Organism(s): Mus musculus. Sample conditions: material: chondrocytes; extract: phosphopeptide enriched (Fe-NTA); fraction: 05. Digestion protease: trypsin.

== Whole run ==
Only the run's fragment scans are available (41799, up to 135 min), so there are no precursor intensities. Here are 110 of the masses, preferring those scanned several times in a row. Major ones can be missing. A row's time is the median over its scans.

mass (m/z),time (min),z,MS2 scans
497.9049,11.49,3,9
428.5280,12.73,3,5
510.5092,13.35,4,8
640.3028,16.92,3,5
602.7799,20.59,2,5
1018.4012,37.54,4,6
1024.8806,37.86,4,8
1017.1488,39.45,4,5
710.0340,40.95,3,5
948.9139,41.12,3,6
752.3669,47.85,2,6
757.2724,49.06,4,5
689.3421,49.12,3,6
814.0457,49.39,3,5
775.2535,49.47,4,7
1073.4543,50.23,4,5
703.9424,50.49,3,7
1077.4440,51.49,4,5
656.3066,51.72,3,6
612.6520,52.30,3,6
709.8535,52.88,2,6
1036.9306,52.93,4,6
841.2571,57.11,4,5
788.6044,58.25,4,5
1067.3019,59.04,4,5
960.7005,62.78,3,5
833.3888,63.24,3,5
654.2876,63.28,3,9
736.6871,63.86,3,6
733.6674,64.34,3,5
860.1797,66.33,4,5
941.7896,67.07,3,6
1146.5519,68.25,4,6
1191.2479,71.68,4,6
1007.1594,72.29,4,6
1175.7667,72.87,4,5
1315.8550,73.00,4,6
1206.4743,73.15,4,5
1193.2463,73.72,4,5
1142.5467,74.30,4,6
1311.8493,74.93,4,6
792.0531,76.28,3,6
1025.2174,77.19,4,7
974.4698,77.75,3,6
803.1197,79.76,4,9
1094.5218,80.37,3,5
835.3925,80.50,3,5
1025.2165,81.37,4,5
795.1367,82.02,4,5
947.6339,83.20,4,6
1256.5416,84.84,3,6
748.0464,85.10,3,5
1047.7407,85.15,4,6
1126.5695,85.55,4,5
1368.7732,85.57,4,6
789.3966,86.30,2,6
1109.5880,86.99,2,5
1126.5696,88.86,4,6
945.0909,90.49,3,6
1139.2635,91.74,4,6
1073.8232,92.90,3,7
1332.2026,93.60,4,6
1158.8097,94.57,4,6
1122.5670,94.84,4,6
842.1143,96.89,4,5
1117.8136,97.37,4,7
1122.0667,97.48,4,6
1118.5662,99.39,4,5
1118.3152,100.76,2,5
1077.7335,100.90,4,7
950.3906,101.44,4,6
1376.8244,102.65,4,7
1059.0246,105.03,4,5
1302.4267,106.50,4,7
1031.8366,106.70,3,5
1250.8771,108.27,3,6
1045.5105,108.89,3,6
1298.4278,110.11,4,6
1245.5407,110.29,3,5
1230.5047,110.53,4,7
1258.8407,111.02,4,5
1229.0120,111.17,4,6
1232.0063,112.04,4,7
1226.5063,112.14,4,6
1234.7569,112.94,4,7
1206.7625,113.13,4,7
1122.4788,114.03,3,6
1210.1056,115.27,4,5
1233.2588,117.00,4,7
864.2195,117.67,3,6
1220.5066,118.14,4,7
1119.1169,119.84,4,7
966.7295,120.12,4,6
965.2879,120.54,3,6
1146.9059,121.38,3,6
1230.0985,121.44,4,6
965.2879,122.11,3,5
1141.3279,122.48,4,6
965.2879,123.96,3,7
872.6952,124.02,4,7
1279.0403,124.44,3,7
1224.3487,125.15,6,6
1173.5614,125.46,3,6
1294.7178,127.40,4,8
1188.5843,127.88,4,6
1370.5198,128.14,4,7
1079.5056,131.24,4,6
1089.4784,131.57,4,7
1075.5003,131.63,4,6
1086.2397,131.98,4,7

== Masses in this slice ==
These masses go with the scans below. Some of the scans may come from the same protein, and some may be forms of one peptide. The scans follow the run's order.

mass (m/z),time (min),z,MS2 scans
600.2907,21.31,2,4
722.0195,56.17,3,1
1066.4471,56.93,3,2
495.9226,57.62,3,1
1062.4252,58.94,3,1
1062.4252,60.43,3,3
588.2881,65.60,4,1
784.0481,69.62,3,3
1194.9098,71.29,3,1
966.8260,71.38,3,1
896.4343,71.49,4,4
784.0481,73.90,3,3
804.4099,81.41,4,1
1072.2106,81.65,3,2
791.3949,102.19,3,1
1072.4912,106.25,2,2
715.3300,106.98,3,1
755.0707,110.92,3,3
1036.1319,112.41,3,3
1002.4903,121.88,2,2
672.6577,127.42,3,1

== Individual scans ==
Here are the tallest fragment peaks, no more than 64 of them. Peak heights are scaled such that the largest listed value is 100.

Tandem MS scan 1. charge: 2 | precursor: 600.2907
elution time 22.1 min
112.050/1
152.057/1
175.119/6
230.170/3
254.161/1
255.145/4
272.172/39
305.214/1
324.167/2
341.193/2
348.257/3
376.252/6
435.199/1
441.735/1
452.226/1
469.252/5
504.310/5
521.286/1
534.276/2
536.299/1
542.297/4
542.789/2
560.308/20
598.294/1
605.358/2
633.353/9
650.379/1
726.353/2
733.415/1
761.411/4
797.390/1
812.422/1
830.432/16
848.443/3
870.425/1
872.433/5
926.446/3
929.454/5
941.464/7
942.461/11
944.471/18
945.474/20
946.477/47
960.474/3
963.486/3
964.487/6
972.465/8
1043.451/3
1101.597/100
Peak annotations: {"y1": 175.12, "y2-H2O": 254.16, "y2-NH3": 255.15, "y2": 272.17, "whole tag": 305.21, "y3-H3PO4": 341.19, "a1": 348.26, "b1": 376.25, "y4-H3PO4": 469.25, "b2": 504.31, "y5-H3PO4": 598.29, "a3": 605.36, "b3": 633.35, "y6-H3PO4": 726.35, "a4": 733.42, "b4": 761.41, "b5-H3PO4": 830.43}
Shortlist: {"[TMTpro]-AQEQS[Phospho]PR": "99%"}
From: Cytokine-like nuclear factor N-PAC (Glyr1, Q922P9)

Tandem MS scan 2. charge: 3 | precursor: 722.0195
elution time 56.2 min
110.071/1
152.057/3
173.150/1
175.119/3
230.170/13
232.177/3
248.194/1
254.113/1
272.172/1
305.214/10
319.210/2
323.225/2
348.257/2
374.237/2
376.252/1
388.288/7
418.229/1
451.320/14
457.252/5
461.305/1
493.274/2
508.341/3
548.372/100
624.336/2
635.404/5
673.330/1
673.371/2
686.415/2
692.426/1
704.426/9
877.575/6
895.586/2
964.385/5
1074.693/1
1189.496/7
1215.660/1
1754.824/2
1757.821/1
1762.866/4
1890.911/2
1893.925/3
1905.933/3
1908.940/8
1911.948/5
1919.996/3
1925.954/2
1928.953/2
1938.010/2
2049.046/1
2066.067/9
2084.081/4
Peak annotations: {"whole tag": 305.21, "y1": 451.32}
Shortlist: {"[TMTpro]-QS[Phospho]C[Carbamidomethyl]TILIS[Phospho]TMNK[TMTpro]": "15%", "[TMTpro]-QSC[Carbamidomethyl]TILIS[Phospho]T[Phospho]MNK[TMTpro]": "10%", "[TMTpro]-QSC[Carbamidomethyl]T[Phospho]ILIS[Phospho]TMNK[TMTpro]": "10%", "[TMTpro]-QS[Phospho]C[Carbamidomethyl]TILIST[Phospho]MNK[TMTpro]": "5%", "something else": "60%"}
From: Dynactin subunit 1 (Dctn1, O08788), if the peptide is right

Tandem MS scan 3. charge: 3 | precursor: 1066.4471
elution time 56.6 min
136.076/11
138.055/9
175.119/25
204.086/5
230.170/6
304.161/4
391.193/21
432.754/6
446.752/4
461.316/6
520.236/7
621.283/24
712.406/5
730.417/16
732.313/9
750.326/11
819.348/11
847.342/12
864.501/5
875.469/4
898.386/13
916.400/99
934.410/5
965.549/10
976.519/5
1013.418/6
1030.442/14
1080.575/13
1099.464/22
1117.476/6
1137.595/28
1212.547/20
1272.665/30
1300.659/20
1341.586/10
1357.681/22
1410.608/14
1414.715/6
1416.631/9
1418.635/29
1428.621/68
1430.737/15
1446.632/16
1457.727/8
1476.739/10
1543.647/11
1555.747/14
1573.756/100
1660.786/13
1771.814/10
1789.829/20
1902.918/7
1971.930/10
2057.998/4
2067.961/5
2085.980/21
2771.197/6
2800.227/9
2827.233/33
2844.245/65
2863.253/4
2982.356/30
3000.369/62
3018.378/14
Peak annotations: {"immonium Y": 136.08, "y1": 175.12, "y2": 304.16, "y3": 391.19, "b5(2+)": 446.75, "b1": 461.32, "y4": 520.24, "y5": 621.28, "b4-NH3": 712.41, "y6-H2O": 732.31, "y6": 750.33, "y7-H3PO4": 819.35, "b5-NH3": 875.47, "y8-H3PO4": 916.40, "b6-NH3": 976.52, "y9-H3PO4": 1030.44, "b7": 1080.58, "y10-H3PO4": 1117.48, "b8": 1137.60, "a9": 1272.67, "b9": 1300.66, "b10": 1357.68, "y13-H3PO4": 1446.63}
Shortlist: {"[TMTpro]-RGPNYTSGYGT[Phospho]NSELSNPS[Phospho]ETESER isolated at M+1": "40%", "[TMTpro]-RGPNYTSGYGT[Phospho]N[Deamidated]S[Phospho]ELSNPSETESER": "30%", "[TMTpro]-RGPNYTSGYGTNS[Phospho]ELSNPS[Phospho]ETESER isolated at M+1": "15%", "something else": "15%"}
From: RNA-binding protein FXR1 (Fxr1, Q61584)

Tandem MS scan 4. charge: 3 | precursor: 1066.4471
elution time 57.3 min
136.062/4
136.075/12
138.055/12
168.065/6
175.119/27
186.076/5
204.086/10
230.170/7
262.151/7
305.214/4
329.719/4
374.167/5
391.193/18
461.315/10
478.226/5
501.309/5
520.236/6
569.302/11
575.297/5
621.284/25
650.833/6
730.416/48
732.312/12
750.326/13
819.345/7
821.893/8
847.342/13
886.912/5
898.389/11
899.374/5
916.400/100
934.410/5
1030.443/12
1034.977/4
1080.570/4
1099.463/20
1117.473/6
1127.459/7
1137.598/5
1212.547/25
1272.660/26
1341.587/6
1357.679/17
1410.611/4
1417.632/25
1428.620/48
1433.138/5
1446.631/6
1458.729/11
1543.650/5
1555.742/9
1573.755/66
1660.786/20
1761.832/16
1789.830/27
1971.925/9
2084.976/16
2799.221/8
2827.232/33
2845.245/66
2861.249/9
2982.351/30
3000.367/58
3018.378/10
Peak annotations: {"immonium Y": 136.08, "y1": 175.12, "whole tag": 305.21, "y3-NH3": 374.17, "y3": 391.19, "b1": 461.32, "b2-NH3": 501.31, "y4": 520.24, "b8(2+)": 569.30, "y5": 621.28, "b9(2+)": 650.83, "y6-H2O": 732.31, "y6": 750.33, "y7-H3PO4": 819.35, "b13-H3PO4(2+)": 821.89, "y8-H3PO4": 916.40, "y9-H3PO4": 1030.44, "b7": 1080.57, "y10-H3PO4": 1117.47, "b8": 1137.60, "b10": 1357.68, "b11": 1458.73, "b12-H2O": 1555.74, "b12": 1573.76, "b16-H3PO4": 1971.93}
Shortlist: {"[TMTpro]-RGPNYTSGYGTN[Deamidated]S[Phospho]ELSNPS[Phospho]ETESER": "90%"}
From: RNA-binding protein FXR1 (Fxr1, Q61584)

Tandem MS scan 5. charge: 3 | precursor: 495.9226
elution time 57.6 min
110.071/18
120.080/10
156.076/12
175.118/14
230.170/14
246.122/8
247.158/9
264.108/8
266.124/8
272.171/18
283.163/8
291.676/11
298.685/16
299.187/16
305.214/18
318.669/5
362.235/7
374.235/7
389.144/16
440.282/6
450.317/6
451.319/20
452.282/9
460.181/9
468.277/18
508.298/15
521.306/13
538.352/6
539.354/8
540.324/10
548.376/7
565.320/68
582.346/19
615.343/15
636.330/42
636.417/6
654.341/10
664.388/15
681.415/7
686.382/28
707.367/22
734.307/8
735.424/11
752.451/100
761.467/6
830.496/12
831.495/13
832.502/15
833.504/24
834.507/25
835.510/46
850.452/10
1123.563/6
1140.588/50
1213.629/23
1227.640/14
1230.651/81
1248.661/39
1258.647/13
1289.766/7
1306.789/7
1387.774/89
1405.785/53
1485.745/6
Peak annotations: {"immonium F": 120.08, "y1": 175.12, "y2": 272.17, "y5-NH3(2+)": 283.16, "y5(2+)": 291.68, "whole tag": 305.21, "y4-NH3": 508.30, "b2-H3PO4": 521.31, "y5-NH3": 565.32, "y5": 582.35, "b3-H3PO4": 636.33, "y6-NH3": 664.39, "y6": 681.42, "b4-H3PO4": 707.37, "b3": 734.31, "y7-NH3": 735.42, "y7": 752.45, "y8-NH3": 850.45, "prec": 1485.75}
Shortlist: {"[TMTpro]-S[Phospho]FDAVGPRPR": "99%"}
From: SID1 transmembrane family member 2 (Sidt2, Q8CIF6)

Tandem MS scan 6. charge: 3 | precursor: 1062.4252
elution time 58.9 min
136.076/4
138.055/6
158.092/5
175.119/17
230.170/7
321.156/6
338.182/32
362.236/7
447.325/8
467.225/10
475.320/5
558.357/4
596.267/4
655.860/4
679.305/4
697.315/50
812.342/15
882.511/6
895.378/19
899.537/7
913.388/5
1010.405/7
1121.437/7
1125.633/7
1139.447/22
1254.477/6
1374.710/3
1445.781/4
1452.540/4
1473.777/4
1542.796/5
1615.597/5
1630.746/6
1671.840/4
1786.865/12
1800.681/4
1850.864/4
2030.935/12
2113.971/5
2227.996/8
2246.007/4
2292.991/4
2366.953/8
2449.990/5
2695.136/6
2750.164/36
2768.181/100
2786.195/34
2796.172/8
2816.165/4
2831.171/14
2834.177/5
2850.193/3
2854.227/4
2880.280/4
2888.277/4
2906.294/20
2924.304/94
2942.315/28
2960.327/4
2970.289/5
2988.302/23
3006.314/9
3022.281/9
Peak annotations: {"immonium Y": 136.08, "y1-NH3": 158.09, "y1": 175.12, "y2-NH3": 321.16, "y2": 338.18, "b1": 362.24, "a2": 447.33, "y3": 467.23, "b2": 475.32, "b3-CH4SO": 558.36, "y4": 596.27, "y5-H2O": 679.31, "y5": 697.32, "y6": 812.34, "y7-H3PO4": 895.38, "b7-CH4SO": 899.54, "y8-H3PO4": 1010.41, "b9-CH4SO": 1125.63, "y9-H3PO4": 1139.45, "y10-H3PO4": 1254.48, "b11": 1374.71, "b12-CH4SO": 1473.78, "b15-H3PO4": 1850.86}
Shortlist: {"[TMTpro]-GLM[Oxidation]AGGRPEGQYS[Phospho]EDEDT[Phospho]DTEEYR": "85%", "[TMTpro]-GLM[Oxidation]AGGRPEGQY[Phospho]SEDEDT[Phospho]DTEEYR": "10%"}
From: Chaperone Ric-8A (Ric8a, Q3TIR3)

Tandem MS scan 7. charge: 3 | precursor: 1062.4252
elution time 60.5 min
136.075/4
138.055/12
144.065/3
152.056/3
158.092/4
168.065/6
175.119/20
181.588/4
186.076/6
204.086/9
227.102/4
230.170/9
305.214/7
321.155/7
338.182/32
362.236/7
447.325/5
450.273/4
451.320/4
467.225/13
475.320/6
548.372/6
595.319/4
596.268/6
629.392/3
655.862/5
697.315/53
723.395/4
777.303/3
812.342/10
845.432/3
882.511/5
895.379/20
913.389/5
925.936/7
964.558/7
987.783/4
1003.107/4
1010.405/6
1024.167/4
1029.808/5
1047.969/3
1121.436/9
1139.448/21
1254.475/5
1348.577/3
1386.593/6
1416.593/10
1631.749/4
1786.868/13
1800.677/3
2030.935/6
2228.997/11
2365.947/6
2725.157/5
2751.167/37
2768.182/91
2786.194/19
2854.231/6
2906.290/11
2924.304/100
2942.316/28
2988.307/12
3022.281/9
The same precursor as scan 6, but 2 min later. Shared peaks include scan 6's b1, b2, y1, y2, y3, y4, y5 and y6.
Peak annotations: {"immonium Y": 136.08, "y1-NH3": 158.09, "y1": 175.12, "whole tag": 305.21, "y2-NH3": 321.16, "y2": 338.18, "b1": 362.24, "a2": 447.33, "y3": 467.23, "b2": 475.32, "b9(2+)": 595.32, "y4": 596.27, "b4-CH4SO": 629.39, "y5": 697.32, "y6": 812.34, "y7-H3PO4": 895.38, "b15-H3PO4(2+)": 925.94, "y8-H3PO4": 1010.41, "b17-H3PO4(2+)": 1047.97, "y9-H3PO4": 1139.45, "y10-H3PO4": 1254.48}
Shortlist: {"[TMTpro]-GLM[Oxidation]AGGRPEGQYS[Phospho]EDEDT[Phospho]DTEEYR": "98%"}
From: Chaperone Ric-8A (Ric8a, Q3TIR3)

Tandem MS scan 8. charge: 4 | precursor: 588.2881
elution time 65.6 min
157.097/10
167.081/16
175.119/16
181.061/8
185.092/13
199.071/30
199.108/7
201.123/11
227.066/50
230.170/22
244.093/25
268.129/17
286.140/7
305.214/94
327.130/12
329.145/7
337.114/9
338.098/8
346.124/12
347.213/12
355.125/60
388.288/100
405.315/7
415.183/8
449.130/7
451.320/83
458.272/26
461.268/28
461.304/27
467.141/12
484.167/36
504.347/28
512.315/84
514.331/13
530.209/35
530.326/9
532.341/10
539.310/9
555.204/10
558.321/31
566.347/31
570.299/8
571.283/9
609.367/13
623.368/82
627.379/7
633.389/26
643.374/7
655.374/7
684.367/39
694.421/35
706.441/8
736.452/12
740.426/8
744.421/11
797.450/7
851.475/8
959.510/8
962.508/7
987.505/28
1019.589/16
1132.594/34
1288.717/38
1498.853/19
Peak annotations: {"b2-H3PO4": 227.07, "int(PST-H2O)": 268.13, "int(PST)": 286.14, "whole tag": 305.21, "int(QEA)": 329.15, "int(TED)": 346.12, "b3-H3PO4": 355.13, "int(PSTE)": 415.18, "y1": 451.32, "b4-H3PO4": 484.17, "int(PSTED)": 530.21, "b5-H3PO4": 555.20, "y2": 566.35, "y3": 623.37, "int(EAK[TMTpro])": 633.39, "y4": 736.45, "y5": 851.48, "y6-H2O": 962.51, "b6-H3PO4": 987.51}
Shortlist: {"[Acetyl]-S[Phospho]DQEAK[TMTpro]PSTEDLGDK[TMTpro]": "99%"}
From: Small ubiquitin-related modifier 1 (Sumo1, P63166)

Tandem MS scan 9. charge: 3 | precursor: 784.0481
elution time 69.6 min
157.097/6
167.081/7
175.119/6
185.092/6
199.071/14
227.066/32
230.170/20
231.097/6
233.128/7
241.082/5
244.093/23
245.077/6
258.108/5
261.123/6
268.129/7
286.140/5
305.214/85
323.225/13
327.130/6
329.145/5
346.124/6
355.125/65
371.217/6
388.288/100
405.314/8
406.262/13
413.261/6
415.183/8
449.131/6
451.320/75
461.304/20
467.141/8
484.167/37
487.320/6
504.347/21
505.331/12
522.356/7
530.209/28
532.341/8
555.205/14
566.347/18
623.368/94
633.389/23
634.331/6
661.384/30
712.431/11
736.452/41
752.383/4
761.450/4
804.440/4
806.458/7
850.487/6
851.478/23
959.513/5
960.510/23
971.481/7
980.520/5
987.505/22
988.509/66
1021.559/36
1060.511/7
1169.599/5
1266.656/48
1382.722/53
Same neutral mass as scan 8, at another charge, but 4 min later. The peaks in common include that scan's y1, y2, y3, y4 and y5.
Peak annotations: {"b2-H3PO4": 227.07, "int(PST-H2O)": 268.13, "int(PST)": 286.14, "whole tag": 305.21, "int(QEA)": 329.15, "int(TED)": 346.12, "b3-H3PO4": 355.13, "int(PSTE)": 415.18, "y1": 451.32, "b4-H3PO4": 484.17, "int(PSTED)": 530.21, "b5-H3PO4": 555.21, "y2": 566.35, "y3": 623.37, "int(EAK[TMTpro])": 633.39, "y4": 736.45, "int(QEAK[TMTpro])": 761.45, "y5": 851.48, "y6": 980.52, "b6-H3PO4": 987.51}
Shortlist: {"[Acetyl]-S[Phospho]DQEAK[TMTpro]PSTEDLGDK[TMTpro]": "99%"}
From: Small ubiquitin-related modifier 1 (Sumo1, P63166)

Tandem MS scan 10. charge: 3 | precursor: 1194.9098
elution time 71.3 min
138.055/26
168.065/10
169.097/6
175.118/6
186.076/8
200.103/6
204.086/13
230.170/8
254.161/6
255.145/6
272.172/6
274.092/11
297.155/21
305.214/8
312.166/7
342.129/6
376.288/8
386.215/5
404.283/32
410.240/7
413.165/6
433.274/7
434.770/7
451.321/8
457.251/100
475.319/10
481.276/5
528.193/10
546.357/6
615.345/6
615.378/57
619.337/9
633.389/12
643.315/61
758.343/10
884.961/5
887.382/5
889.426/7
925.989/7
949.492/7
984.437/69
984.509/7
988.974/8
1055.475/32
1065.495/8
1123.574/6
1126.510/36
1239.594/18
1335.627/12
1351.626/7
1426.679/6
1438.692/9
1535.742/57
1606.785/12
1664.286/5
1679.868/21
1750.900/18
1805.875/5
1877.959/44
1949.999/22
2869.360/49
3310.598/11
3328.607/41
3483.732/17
Peak annotations: {"int(AP)": 169.10, "y1": 175.12, "int(QA)": 200.10, "y2-H2O": 254.16, "y2-NH3": 255.15, "y2": 272.17, "int(QAP)": 297.16, "whole tag": 305.21, "y3-NH3": 312.17, "int(PED)": 342.13, "a1": 376.29, "y4": 386.22, "b1": 404.28, "int(PAQL)": 410.24, "int(APED)": 413.17, "b6-H3PO4(2+)": 434.77, "y5": 457.25, "b2": 475.32, "int(PAQLA)": 481.28, "int(PEDAD)": 528.19, "b3": 546.36, "b4-H3PO4": 615.38, "y7": 643.32, "y8": 758.34, "y9": 887.38, "b14(2+)": 889.43, "y10": 984.44, "b16(2+)": 988.97, "y11": 1055.48, "b20-H3PO4(2+)": 1123.57, "y12": 1126.51, "y13": 1239.59, "y29-H2O(2+)": 1426.68, "y15": 1438.69, "y16": 1535.74, "y17": 1606.79, "b14-H3PO4": 1679.87, "b15-H3PO4": 1750.90, "y19": 1805.88, "b17-H3PO4": 1950.00, "b32-H3PO4": 3310.60}
Shortlist: {"[TMTpro]-VAAS[Phospho]PRPGAEEQAEAQAPAQLAAPEDADAGGPR": "99%"}
From: General transcription factor 3C polypeptide 1 (Gtf3c1, Q8K284)

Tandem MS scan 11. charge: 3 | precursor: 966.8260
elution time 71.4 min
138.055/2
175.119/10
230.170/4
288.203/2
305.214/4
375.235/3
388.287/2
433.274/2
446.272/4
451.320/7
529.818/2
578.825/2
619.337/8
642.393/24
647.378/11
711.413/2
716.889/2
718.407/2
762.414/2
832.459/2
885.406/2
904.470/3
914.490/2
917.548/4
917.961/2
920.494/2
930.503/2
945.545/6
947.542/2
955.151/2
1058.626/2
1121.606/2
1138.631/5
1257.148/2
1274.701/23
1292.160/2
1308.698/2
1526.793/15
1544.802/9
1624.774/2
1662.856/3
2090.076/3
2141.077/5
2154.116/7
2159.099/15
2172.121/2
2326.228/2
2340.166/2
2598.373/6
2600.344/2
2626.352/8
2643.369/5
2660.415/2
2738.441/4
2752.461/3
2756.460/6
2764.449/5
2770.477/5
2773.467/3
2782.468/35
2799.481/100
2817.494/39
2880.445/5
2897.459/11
Peak annotations: {"y1": 451.32, "y6(2+)": 529.82, "y4": 832.46, "y12(2+)": 930.50, "y5": 945.55, "y6": 1058.63, "y8-H3PO4": 1274.70, "b10": 1526.79, "y15-H2O": 2172.12}
Shortlist: {"[Acetyl]-M[Oxidation]SK[TMTpro]NSEFINLS[Phospho]FLLDHEK[TMTpro]": "80%", "something else": "20%"}
From: Synaptotagmin-like protein 5 (Sytl5, Q80T23), if the peptide is right

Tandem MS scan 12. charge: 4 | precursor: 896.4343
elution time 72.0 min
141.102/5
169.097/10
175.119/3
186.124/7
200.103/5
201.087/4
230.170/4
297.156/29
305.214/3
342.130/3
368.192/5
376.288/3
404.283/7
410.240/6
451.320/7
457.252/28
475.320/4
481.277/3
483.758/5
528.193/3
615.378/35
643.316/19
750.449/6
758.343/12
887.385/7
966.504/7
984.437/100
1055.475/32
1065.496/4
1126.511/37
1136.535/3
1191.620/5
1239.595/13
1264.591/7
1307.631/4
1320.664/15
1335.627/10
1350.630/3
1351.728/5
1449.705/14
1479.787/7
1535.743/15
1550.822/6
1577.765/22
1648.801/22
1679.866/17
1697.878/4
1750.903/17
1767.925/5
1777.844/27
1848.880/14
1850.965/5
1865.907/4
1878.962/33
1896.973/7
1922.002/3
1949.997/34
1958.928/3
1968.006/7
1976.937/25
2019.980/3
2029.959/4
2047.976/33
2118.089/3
Same neutral mass as scan 10, in a different charge state. Shared peaks include scan 10's y7, y8, y9, y10, y11, y12, y13 and y16.
Peak annotations: {"int(AP-CO)": 141.10, "int(AP)": 169.10, "y1": 175.12, "int(QA)": 200.10, "int(AE)": 201.09, "int(QAP)": 297.16, "whole tag": 305.21, "int(PED)": 342.13, "int(AQAP)": 368.19, "a1": 376.29, "b1": 404.28, "int(PAQL)": 410.24, "y5": 457.25, "b2": 475.32, "int(PAQLA)": 481.28, "b6(2+)": 483.76, "int(PEDAD)": 528.19, "b4-H3PO4": 615.38, "y7": 643.32, "y8": 758.34, "y9": 887.39, "b6": 966.50, "y10": 984.44, "y11": 1055.48, "y12": 1126.51, "b9": 1191.62, "y13": 1239.60, "b10": 1320.66, "y14-NH3": 1350.63, "b11-H3PO4": 1351.73, "b11": 1449.71, "b12-H3PO4": 1479.79, "y16": 1535.74, "b13-H3PO4": 1550.82, "b12": 1577.77, "b13": 1648.80, "b14-H3PO4": 1679.87, "b15-H3PO4": 1750.90, "b14": 1777.84, "b15": 1848.88, "b16-H3PO4": 1878.96, "b17-H3PO4": 1950.00, "b16-H2O": 1958.93, "b16": 1976.94, "a17": 2019.98, "b17-H2O": 2029.96, "b17": 2047.98, "b19-H3PO4": 2118.09}
Shortlist: {"[TMTpro]-VAAS[Phospho]PRPGAEEQAEAQAPAQLAAPEDADAGGPR": "99%"}
From: General transcription factor 3C polypeptide 1 (Gtf3c1, Q8K284)

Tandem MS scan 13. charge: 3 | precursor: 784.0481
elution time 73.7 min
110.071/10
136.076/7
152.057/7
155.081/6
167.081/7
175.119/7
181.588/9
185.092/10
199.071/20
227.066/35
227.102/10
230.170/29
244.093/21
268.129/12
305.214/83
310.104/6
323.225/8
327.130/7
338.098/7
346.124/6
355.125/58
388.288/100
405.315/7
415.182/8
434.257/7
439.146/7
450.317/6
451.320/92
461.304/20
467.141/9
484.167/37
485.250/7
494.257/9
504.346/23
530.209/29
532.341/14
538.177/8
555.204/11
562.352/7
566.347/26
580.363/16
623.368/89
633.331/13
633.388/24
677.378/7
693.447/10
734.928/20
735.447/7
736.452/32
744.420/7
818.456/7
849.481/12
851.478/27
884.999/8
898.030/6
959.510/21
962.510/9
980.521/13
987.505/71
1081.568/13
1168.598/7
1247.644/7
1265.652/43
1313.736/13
Same precursor as scan 9, but 4 min later. The peaks in common include that scan's y1, y2, y3, y4, y5 and y6.
Peak annotations: {"int(PS-H2O)": 167.08, "int(PS)": 185.09, "b2-H3PO4": 227.07, "int(DQ)": 244.09, "whole tag": 305.21, "int(TED)": 346.12, "b3-H3PO4": 355.13, "int(PSTE)": 415.18, "y1": 451.32, "b4-H3PO4": 484.17, "b6-H3PO4(2+)": 494.26, "int(AK[TMTpro])": 504.35, "int(PSTED)": 530.21, "b5-H3PO4": 555.20, "y2": 566.35, "y3": 623.37, "y9(2+)": 633.33, "int(EAK[TMTpro])": 633.39, "y4": 736.45, "y10(2+)": 849.48, "y5": 851.48, "y11(2+)": 885.00, "y6-H2O": 962.51, "y6": 980.52, "b6-H3PO4": 987.51, "y7": 1081.57, "y8": 1168.60, "y9-H2O": 1247.64, "y9": 1265.65}
Shortlist: {"[Acetyl]-S[Phospho]DQEAK[TMTpro]PSTEDLGDK[TMTpro]": "99%"}
From: Small ubiquitin-related modifier 1 (Sumo1, P63166)

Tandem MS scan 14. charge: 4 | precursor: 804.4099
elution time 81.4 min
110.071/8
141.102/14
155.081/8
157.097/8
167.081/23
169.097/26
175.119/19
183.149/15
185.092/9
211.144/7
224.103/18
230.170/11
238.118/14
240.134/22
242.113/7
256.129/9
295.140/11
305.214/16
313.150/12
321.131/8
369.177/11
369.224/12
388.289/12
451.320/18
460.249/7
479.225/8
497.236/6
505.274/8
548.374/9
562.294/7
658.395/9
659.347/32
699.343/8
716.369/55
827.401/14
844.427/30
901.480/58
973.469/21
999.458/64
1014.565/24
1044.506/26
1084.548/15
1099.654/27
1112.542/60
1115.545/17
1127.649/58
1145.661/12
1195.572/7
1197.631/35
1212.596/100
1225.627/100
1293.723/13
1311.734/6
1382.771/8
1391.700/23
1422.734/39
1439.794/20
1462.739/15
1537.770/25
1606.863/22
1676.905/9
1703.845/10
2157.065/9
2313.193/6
Peak annotations: {"int(AP-CO)": 141.10, "int(GP)": 155.08, "int(PS-CO)": 157.10, "int(PS-H2O)": 167.08, "int(AP)": 169.10, "y1": 175.12, "int(LP-CO)": 183.15, "int(PS)": 185.09, "int(LP)": 211.14, "int(GPS-H2O)": 224.10, "int(PSA-H2O)": 238.12, "int(PAA)": 240.13, "int(GPS)": 242.11, "int(PSA)": 256.13, "whole tag": 305.21, "int(PSAG)": 313.15, "int(PAAE)": 369.18, "int(PAAEQ)": 497.24, "y5": 505.27, "y6": 562.29, "b3-H3PO4": 658.40, "y7": 659.35, "y8-NH3": 699.34, "y8": 716.37, "b4": 827.40, "y9": 844.43, "b6-H3PO4": 901.48, "y10": 973.47, "b6": 999.46, "b7-H3PO4": 1014.57, "y11": 1044.51, "a7": 1084.55, "b7": 1112.54, "y12": 1115.55, "b8-H3PO4": 1127.65, "y13-NH3": 1195.57, "a8": 1197.63, "y13": 1212.60, "b8": 1225.63, "b10-H3PO4": 1311.73, "b11-H3PO4": 1382.77, "b10-H2O": 1391.70, "y15": 1422.73, "b12-H3PO4": 1439.79, "b11-H2O": 1462.74, "b12": 1537.77, "b14-H2O": 1703.85, "y25-H2O": 2313.19}
Shortlist: {"[TMTpro]-RQS[Phospho]AGDLLPSAGPSAPLPAAEQGPGGTTAR": "99%"}
From: TBC1 domain family member 12 (Tbc1d12, Q6A039)

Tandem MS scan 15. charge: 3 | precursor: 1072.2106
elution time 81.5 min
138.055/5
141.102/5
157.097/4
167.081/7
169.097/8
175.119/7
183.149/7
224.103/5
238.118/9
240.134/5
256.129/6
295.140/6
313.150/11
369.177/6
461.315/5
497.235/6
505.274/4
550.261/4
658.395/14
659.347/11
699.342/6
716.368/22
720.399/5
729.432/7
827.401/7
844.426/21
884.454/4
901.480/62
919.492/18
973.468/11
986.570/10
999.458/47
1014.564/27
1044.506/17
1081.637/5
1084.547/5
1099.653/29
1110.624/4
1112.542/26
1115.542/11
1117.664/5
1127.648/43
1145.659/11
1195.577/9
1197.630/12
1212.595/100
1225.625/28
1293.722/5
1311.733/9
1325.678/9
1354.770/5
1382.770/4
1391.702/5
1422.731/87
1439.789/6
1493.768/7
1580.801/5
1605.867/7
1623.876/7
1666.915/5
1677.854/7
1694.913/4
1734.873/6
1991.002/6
The same neutral mass as scan 14, in a different charge state and at about the same time. Shared peaks include scan 14's y7, y8, y9, y10, y11, y12, y13 and y15.
Peak annotations: {"int(AP-CO)": 141.10, "int(AP)": 169.10, "y1": 175.12, "int(PSA-H2O)": 238.12, "int(PAA)": 240.13, "int(PSA)": 256.13, "int(PSAG)": 313.15, "int(PAAE)": 369.18, "b1": 461.32, "int(PAAEQ)": 497.24, "y5": 505.27, "b3-H3PO4": 658.40, "y7": 659.35, "y8-NH3": 699.34, "y8": 716.37, "b12-H3PO4(2+)": 720.40, "b4-H3PO4": 729.43, "b4": 827.40, "y9": 844.43, "b6-H3PO4": 901.48, "y10": 973.47, "b6": 999.46, "b7-H3PO4": 1014.56, "y11": 1044.51, "a7": 1084.55, "b7": 1112.54, "y12": 1115.54, "b8-H3PO4": 1127.65, "y13-NH3": 1195.58, "a8": 1197.63, "y13": 1212.60, "b8": 1225.63, "b10-H3PO4": 1311.73, "y14": 1325.68, "b11-H3PO4": 1382.77, "b10-H2O": 1391.70, "y15": 1422.73, "b12-H3PO4": 1439.79, "y16": 1493.77, "y17": 1580.80, "b14-H3PO4": 1623.88, "y18": 1677.85, "b15-H3PO4": 1694.91, "y19": 1734.87}
Shortlist: {"[TMTpro]-RQS[Phospho]AGDLLPSAGPSAPLPAAEQGPGGTTAR": "99%"}
From: TBC1 domain family member 12 (Tbc1d12, Q6A039)

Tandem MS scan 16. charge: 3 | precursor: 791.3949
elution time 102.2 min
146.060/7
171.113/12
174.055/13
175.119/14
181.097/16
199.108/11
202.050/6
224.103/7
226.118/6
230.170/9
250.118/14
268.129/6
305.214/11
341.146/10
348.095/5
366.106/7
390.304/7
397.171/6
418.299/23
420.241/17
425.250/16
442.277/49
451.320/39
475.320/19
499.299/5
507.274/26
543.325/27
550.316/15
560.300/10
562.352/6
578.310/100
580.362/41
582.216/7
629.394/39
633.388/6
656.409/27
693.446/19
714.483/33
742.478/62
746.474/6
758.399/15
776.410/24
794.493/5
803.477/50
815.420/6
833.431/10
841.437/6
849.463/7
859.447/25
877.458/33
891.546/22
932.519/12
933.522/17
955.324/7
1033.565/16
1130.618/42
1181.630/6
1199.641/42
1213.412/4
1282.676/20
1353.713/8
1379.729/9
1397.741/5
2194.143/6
Peak annotations: {"int(GL)": 171.11, "y1": 175.12, "int(PT-H2O)": 181.10, "int(PT)": 199.11, "whole tag": 305.21, "int(PTS[Phospho]-H2O)": 348.10, "int(PTS[Phospho])": 366.11, "b1": 420.24, "y4-NH3": 425.25, "y4": 442.28, "b2": 507.27, "y5": 543.33, "a3": 550.32, "b3-H2O": 560.30, "b3": 578.31, "y6": 656.41, "b5-H2O": 758.40, "b5": 776.41, "y7": 803.48, "a6": 849.46, "b6-H2O": 859.45, "b6": 877.46, "y8": 932.52, "y9": 1033.57, "y10": 1130.62, "y11-H3PO4": 1199.64, "y13-H3PO4": 1397.74}
Shortlist: {"[TMTpro]-DSAPTTPTS[Phospho]PTEFLTPGLR": "95%"}
From: Sacsin (Sacs, Q9JLC8)

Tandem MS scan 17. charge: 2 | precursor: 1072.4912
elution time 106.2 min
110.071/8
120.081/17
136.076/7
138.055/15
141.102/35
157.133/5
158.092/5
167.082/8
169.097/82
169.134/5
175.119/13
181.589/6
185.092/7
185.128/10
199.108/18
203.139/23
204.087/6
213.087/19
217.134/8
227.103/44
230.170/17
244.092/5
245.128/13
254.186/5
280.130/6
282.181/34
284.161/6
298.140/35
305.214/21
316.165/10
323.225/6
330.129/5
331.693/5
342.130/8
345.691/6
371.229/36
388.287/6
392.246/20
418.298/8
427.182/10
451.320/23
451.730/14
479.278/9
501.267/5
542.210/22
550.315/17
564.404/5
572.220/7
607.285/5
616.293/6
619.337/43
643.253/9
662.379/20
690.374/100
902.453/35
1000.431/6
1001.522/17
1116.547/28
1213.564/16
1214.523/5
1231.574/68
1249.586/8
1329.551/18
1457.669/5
Peak annotations: {"immonium F": 120.08, "int(AP-CO)": 141.10, "int(AP)": 169.10, "int(PD-CO)": 185.09, "y2-H2O": 185.13, "int(PE-CO)": 199.11, "y2": 203.14, "int(PD)": 213.09, "int(FP-CO)": 217.13, "int(PE)": 227.10, "int(FP)": 245.13, "int(PEA-H2O)": 280.13, "int(PAL)": 282.18, "int(PEA)": 298.14, "whole tag": 305.21, "int(AFP)": 316.17, "int(DVD)": 330.13, "int(DPE)": 342.13, "y4": 371.23, "b1": 392.25, "int(PDVD)": 427.18, "b2": 479.28, "int(PDVDD)": 542.21, "b3": 550.32, "b4-H3PO4": 619.34, "b5-H3PO4": 690.37, "b7-H3PO4": 902.45, "b7": 1000.43, "b8-H3PO4": 1001.52, "b9-H3PO4": 1116.55, "b9": 1214.52, "b10-H3PO4": 1231.57, "b10": 1329.55, "b12-H3PO4": 1457.67}
Shortlist: {"[TMTpro]-SSAS[Phospho]APDVDDPEAFPALA": "99%"}
From: SERPINE1 mRNA-binding protein 1 (Serbp1, Q9CY58)

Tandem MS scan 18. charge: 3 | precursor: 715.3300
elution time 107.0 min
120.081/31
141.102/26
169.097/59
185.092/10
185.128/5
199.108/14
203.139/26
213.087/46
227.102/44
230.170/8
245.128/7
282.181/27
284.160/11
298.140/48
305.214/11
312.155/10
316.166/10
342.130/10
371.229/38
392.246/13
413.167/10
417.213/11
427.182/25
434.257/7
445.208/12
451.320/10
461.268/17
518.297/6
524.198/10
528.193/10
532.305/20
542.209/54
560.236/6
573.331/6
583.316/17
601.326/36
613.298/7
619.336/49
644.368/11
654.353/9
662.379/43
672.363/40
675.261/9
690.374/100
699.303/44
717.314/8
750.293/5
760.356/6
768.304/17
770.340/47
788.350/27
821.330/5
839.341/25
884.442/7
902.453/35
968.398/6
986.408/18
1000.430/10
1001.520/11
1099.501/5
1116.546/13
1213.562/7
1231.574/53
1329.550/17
The same neutral mass as scan 17, at another charge. A modification may sit on another residue here, which would move the fragments between the two sites. Recurring here: scan 17's b1, b7, b10, y2 and y4.
Peak annotations: {"immonium F": 120.08, "int(AP-CO)": 141.10, "int(AP)": 169.10, "int(PD-CO)": 185.09, "y2-H2O": 185.13, "int(PE-CO)": 199.11, "y2": 203.14, "int(PD)": 213.09, "int(PE)": 227.10, "int(FP)": 245.13, "int(PAL)": 282.18, "int(PEA)": 298.14, "whole tag": 305.21, "int(PDV)": 312.16, "int(AFP)": 316.17, "int(DPE)": 342.13, "y4": 371.23, "b1": 392.25, "int(DPEA)": 413.17, "int(PDVD)": 427.18, "int(PEAF)": 445.21, "b2-H3PO4": 461.27, "y5": 518.30, "b3-H3PO4": 532.31, "int(PDVDD)": 542.21, "int(PEAFPA)": 613.30, "b4-H3PO4": 619.34, "b5-H3PO4": 690.37, "b4-H2O": 699.30, "b4": 717.31, "a5": 760.36, "b5-H2O": 770.34, "b5": 788.35, "b7-H3PO4": 902.45, "b7": 1000.43, "b8-H3PO4": 1001.52, "b8": 1099.50, "b9-H3PO4": 1116.55, "b10-H3PO4": 1231.57, "b10": 1329.55}
Shortlist: {"[TMTpro]-SS[Phospho]ASAPDVDDPEAFPALA": "98%"}
From: SERPINE1 mRNA-binding protein 1 (Serbp1, Q9CY58)

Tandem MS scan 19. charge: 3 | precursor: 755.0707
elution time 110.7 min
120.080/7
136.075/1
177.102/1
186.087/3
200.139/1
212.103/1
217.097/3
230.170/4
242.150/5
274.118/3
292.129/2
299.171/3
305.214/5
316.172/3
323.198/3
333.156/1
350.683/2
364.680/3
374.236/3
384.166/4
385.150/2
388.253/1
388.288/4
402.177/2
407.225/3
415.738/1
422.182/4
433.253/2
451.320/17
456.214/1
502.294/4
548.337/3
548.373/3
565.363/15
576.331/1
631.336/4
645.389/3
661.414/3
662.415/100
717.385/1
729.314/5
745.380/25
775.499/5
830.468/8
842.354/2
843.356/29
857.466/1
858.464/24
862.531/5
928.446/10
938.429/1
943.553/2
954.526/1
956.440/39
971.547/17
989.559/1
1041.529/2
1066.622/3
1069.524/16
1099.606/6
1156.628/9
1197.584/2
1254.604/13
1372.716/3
Peak annotations: {"immonium F": 120.08, "int(QG)": 186.09, "int(PN)": 212.10, "int(LQ)": 242.15, "int(GFS-H2O)": 274.12, "int(GFS)": 292.13, "int(LQG)": 299.17, "whole tag": 305.21, "y3-NH3(2+)": 323.20, "int(QGF)": 333.16, "y4(2+)": 388.25, "y1": 451.32, "b2-H3PO4": 502.29, "y2-NH3": 548.34, "y2": 565.36, "b3-H3PO4": 631.34, "y3-NH3": 645.39, "y3": 662.42, "b3": 729.31, "b4-H3PO4": 745.38, "y4": 775.50, "b4": 843.36, "b5-H3PO4": 858.46, "y5": 862.53, "a5": 928.45, "b5-H2O": 938.43, "b5": 956.44, "b6-H3PO4": 971.55, "a6": 1041.53, "y7": 1066.62, "b6": 1069.52, "b7-H3PO4": 1099.61, "b8-H3PO4": 1156.63, "b7": 1197.58, "b8": 1254.60}
Shortlist: {"[TMTpro]-S[Phospho]QENILQGFSLPNK[TMTpro]": "99%"}
From: Leucine zipper protein 1 (Luzp1, Q8R4U7)

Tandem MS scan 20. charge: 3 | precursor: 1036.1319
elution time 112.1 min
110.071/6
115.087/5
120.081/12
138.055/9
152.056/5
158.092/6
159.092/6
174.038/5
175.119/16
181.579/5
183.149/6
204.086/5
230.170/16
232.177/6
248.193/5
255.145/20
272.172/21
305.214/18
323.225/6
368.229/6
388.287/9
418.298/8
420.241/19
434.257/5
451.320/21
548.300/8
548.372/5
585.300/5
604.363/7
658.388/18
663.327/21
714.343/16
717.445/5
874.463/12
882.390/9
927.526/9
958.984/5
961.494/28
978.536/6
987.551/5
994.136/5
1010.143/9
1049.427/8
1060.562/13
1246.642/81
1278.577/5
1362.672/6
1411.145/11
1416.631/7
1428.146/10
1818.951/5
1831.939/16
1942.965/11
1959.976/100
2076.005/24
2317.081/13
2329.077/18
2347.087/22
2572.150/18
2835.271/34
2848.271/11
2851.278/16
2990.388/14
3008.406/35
Peak annotations: {"y1-NH3": 158.09, "immonium W": 159.09, "y1": 175.12, "y2-NH3": 255.15, "y2": 272.17, "whole tag": 305.21, "y3-NH3": 368.23, "b1": 420.24, "b2": 548.30, "y6": 658.39, "b3": 663.33, "y8": 874.46, "y9": 961.49, "b7-H3PO4": 1049.43, "y10": 1060.56, "y11": 1246.64, "y17-NH3": 1942.97, "y17": 1959.98}
Shortlist: {"[TMTpro]-DQDS[Phospho]SDDERALEDWVSSETTALPR": "50%", "[TMTpro]-DQDSS[Phospho]DDERALEDWVSSETTALPR": "40%"}
From: DDB1- and CUL4-associated factor 8 (Dcaf8, Q8N7N5)

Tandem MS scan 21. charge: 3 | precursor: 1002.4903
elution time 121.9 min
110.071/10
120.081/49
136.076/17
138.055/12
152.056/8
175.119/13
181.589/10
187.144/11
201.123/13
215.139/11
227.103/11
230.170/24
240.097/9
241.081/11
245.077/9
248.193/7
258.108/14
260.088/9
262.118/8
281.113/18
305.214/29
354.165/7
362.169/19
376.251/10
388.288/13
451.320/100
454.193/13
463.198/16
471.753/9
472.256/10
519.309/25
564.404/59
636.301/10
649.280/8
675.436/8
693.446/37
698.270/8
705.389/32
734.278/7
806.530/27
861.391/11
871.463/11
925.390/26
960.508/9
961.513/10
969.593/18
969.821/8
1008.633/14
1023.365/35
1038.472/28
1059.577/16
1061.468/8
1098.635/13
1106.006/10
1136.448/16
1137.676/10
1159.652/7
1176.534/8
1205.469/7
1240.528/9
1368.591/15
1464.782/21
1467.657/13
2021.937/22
Peak annotations: {"immonium Y": 136.08, "int(TL-CO)": 187.14, "int(LS)": 201.12, "int(TL)": 215.14, "int(QE-H2O)": 240.10, "int(QE)": 258.11, "int(SDG)": 260.09, "whole tag": 305.21, "y1": 451.32, "y2": 564.40, "b3-H3PO4": 636.30, "y3-H2O": 675.44, "y3": 693.45, "b3": 734.28, "y4": 806.53, "b6-H3PO4": 925.39, "y5": 969.59, "prec-H3PO4(3+)": 969.82, "b6": 1023.37, "b7-H3PO4": 1038.47, "y6": 1098.64, "b7": 1136.45, "b8-H2O": 1205.47, "b9-H3PO4": 1240.53, "b11-H3PO4": 1368.59, "b12-H3PO4": 1467.66}
Shortlist: {"[TMTpro]-S[Phospho]M[Oxidation]DSSDLSDGAVTLQEYLELK[TMTpro]": "98%"}
From: GIT ArfGAP 1 (Git1, Q5F258)

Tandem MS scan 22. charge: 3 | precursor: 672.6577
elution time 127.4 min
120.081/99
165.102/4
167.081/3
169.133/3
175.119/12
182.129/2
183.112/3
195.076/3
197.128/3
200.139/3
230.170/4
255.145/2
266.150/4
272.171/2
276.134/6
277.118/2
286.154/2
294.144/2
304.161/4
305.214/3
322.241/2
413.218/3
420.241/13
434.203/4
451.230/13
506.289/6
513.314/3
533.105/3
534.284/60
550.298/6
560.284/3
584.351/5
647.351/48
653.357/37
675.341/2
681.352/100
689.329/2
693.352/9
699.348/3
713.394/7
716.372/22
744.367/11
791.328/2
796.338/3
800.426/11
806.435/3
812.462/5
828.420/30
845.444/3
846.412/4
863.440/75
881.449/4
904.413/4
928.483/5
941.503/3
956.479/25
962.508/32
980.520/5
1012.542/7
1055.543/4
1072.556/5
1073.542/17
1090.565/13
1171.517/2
Peak annotations: {"immonium F": 120.08, "int(PV-CO)": 169.13, "y1": 175.12, "int(PV)": 197.13, "int(FQ)": 276.13, "int(FE)": 277.12, "y2-H2O": 286.15, "y2": 304.16, "whole tag": 305.21, "b1": 420.24, "y3-NH3": 434.20, "y3": 451.23, "a2": 506.29, "b2": 534.28, "y4": 550.30, "y5": 647.35, "a3": 653.36, "b3": 681.35, "y6-H3PO4": 716.37, "y6-H2O": 796.34, "a4": 800.43, "b4": 828.42, "y7-H3PO4": 863.44, "a5": 928.48, "b5": 956.48, "y8-H3PO4": 962.51, "b6": 1055.54, "y9-H3PO4": 1090.57, "y9-NH3": 1171.52}
Shortlist: {"[TMTpro]-DNFFQVFS[Phospho]PVFER": "99%"}
From: DnaJ homolog subfamily C member 2 (Dnajc2, P54103)

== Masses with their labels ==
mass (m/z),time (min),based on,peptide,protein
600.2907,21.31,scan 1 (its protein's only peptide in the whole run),[TMTpro]-AQEQS[Phospho]PR,Glyr1 (rests on one peptide)
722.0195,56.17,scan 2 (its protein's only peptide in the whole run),[TMTpro]-QS[Phospho]C[Carbamidomethyl]TILIS[Phospho]TMNK[TMTpro] (only a guess),"Dctn1, if the peptide is right (rests on one peptide)"
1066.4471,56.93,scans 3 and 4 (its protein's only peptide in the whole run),[TMTpro]-RGPNYTSGYGTN[Deamidated]S[Phospho]ELSNPS[Phospho]ETESER,Fxr1 (rests on one peptide)
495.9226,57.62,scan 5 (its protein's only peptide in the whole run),[TMTpro]-S[Phospho]FDAVGPRPR,Sidt2 (rests on one peptide)
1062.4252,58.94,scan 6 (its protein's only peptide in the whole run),[TMTpro]-GLM[Oxidation]AGGRPEGQYS[Phospho]EDEDT[Phospho]DTEEYR (site uncertain),Ric8a (rests on one peptide)
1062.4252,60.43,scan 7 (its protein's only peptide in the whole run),[TMTpro]-GLM[Oxidation]AGGRPEGQYS[Phospho]EDEDT[Phospho]DTEEYR,Ric8a (rests on one peptide)
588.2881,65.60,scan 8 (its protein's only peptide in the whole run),[Acetyl]-S[Phospho]DQEAK[TMTpro]PSTEDLGDK[TMTpro],Sumo1 (rests on one peptide)
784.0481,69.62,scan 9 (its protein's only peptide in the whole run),[Acetyl]-S[Phospho]DQEAK[TMTpro]PSTEDLGDK[TMTpro],Sumo1 (rests on one peptide)
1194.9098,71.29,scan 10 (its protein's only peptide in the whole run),[TMTpro]-VAAS[Phospho]PRPGAEEQAEAQAPAQLAAPEDADAGGPR,Gtf3c1 (rests on one peptide)
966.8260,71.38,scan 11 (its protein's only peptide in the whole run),[Acetyl]-M[Oxidation]SK[TMTpro]NSEFINLS[Phospho]FLLDHEK[TMTpro] (uncertain),"Sytl5, if the peptide is right (rests on one peptide)"
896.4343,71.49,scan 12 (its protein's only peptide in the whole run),[TMTpro]-VAAS[Phospho]PRPGAEEQAEAQAPAQLAAPEDADAGGPR,Gtf3c1 (rests on one peptide)
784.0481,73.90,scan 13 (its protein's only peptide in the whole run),[Acetyl]-S[Phospho]DQEAK[TMTpro]PSTEDLGDK[TMTpro],Sumo1 (rests on one peptide)
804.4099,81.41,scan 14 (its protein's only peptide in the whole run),[TMTpro]-RQS[Phospho]AGDLLPSAGPSAPLPAAEQGPGGTTAR,Tbc1d12 (rests on one peptide)
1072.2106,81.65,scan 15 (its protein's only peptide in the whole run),[TMTpro]-RQS[Phospho]AGDLLPSAGPSAPLPAAEQGPGGTTAR,Tbc1d12 (rests on one peptide)
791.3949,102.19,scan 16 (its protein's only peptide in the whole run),[TMTpro]-DSAPTTPTS[Phospho]PTEFLTPGLR,Sacs (rests on one peptide)
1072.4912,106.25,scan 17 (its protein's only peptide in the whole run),[TMTpro]-SSAS[Phospho]APDVDDPEAFPALA,Serbp1 (rests on one peptide)
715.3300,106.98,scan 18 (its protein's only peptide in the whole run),[TMTpro]-SS[Phospho]ASAPDVDDPEAFPALA,Serbp1 (rests on one peptide)
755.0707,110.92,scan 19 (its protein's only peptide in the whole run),[TMTpro]-S[Phospho]QENILQGFSLPNK[TMTpro],Luzp1 (rests on one peptide)
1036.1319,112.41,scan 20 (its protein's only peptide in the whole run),[TMTpro]-DQDS[Phospho]SDDERALEDWVSSETTALPR (site uncertain),Dcaf8 (rests on one peptide)
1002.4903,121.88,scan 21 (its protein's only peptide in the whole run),[TMTpro]-S[Phospho]M[Oxidation]DSSDLSDGAVTLQEYLELK[TMTpro],Git1 (rests on one peptide)
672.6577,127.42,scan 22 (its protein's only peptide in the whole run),[TMTpro]-DNFFQVFS[Phospho]PVFER,Dnajc2 (rests on one peptide)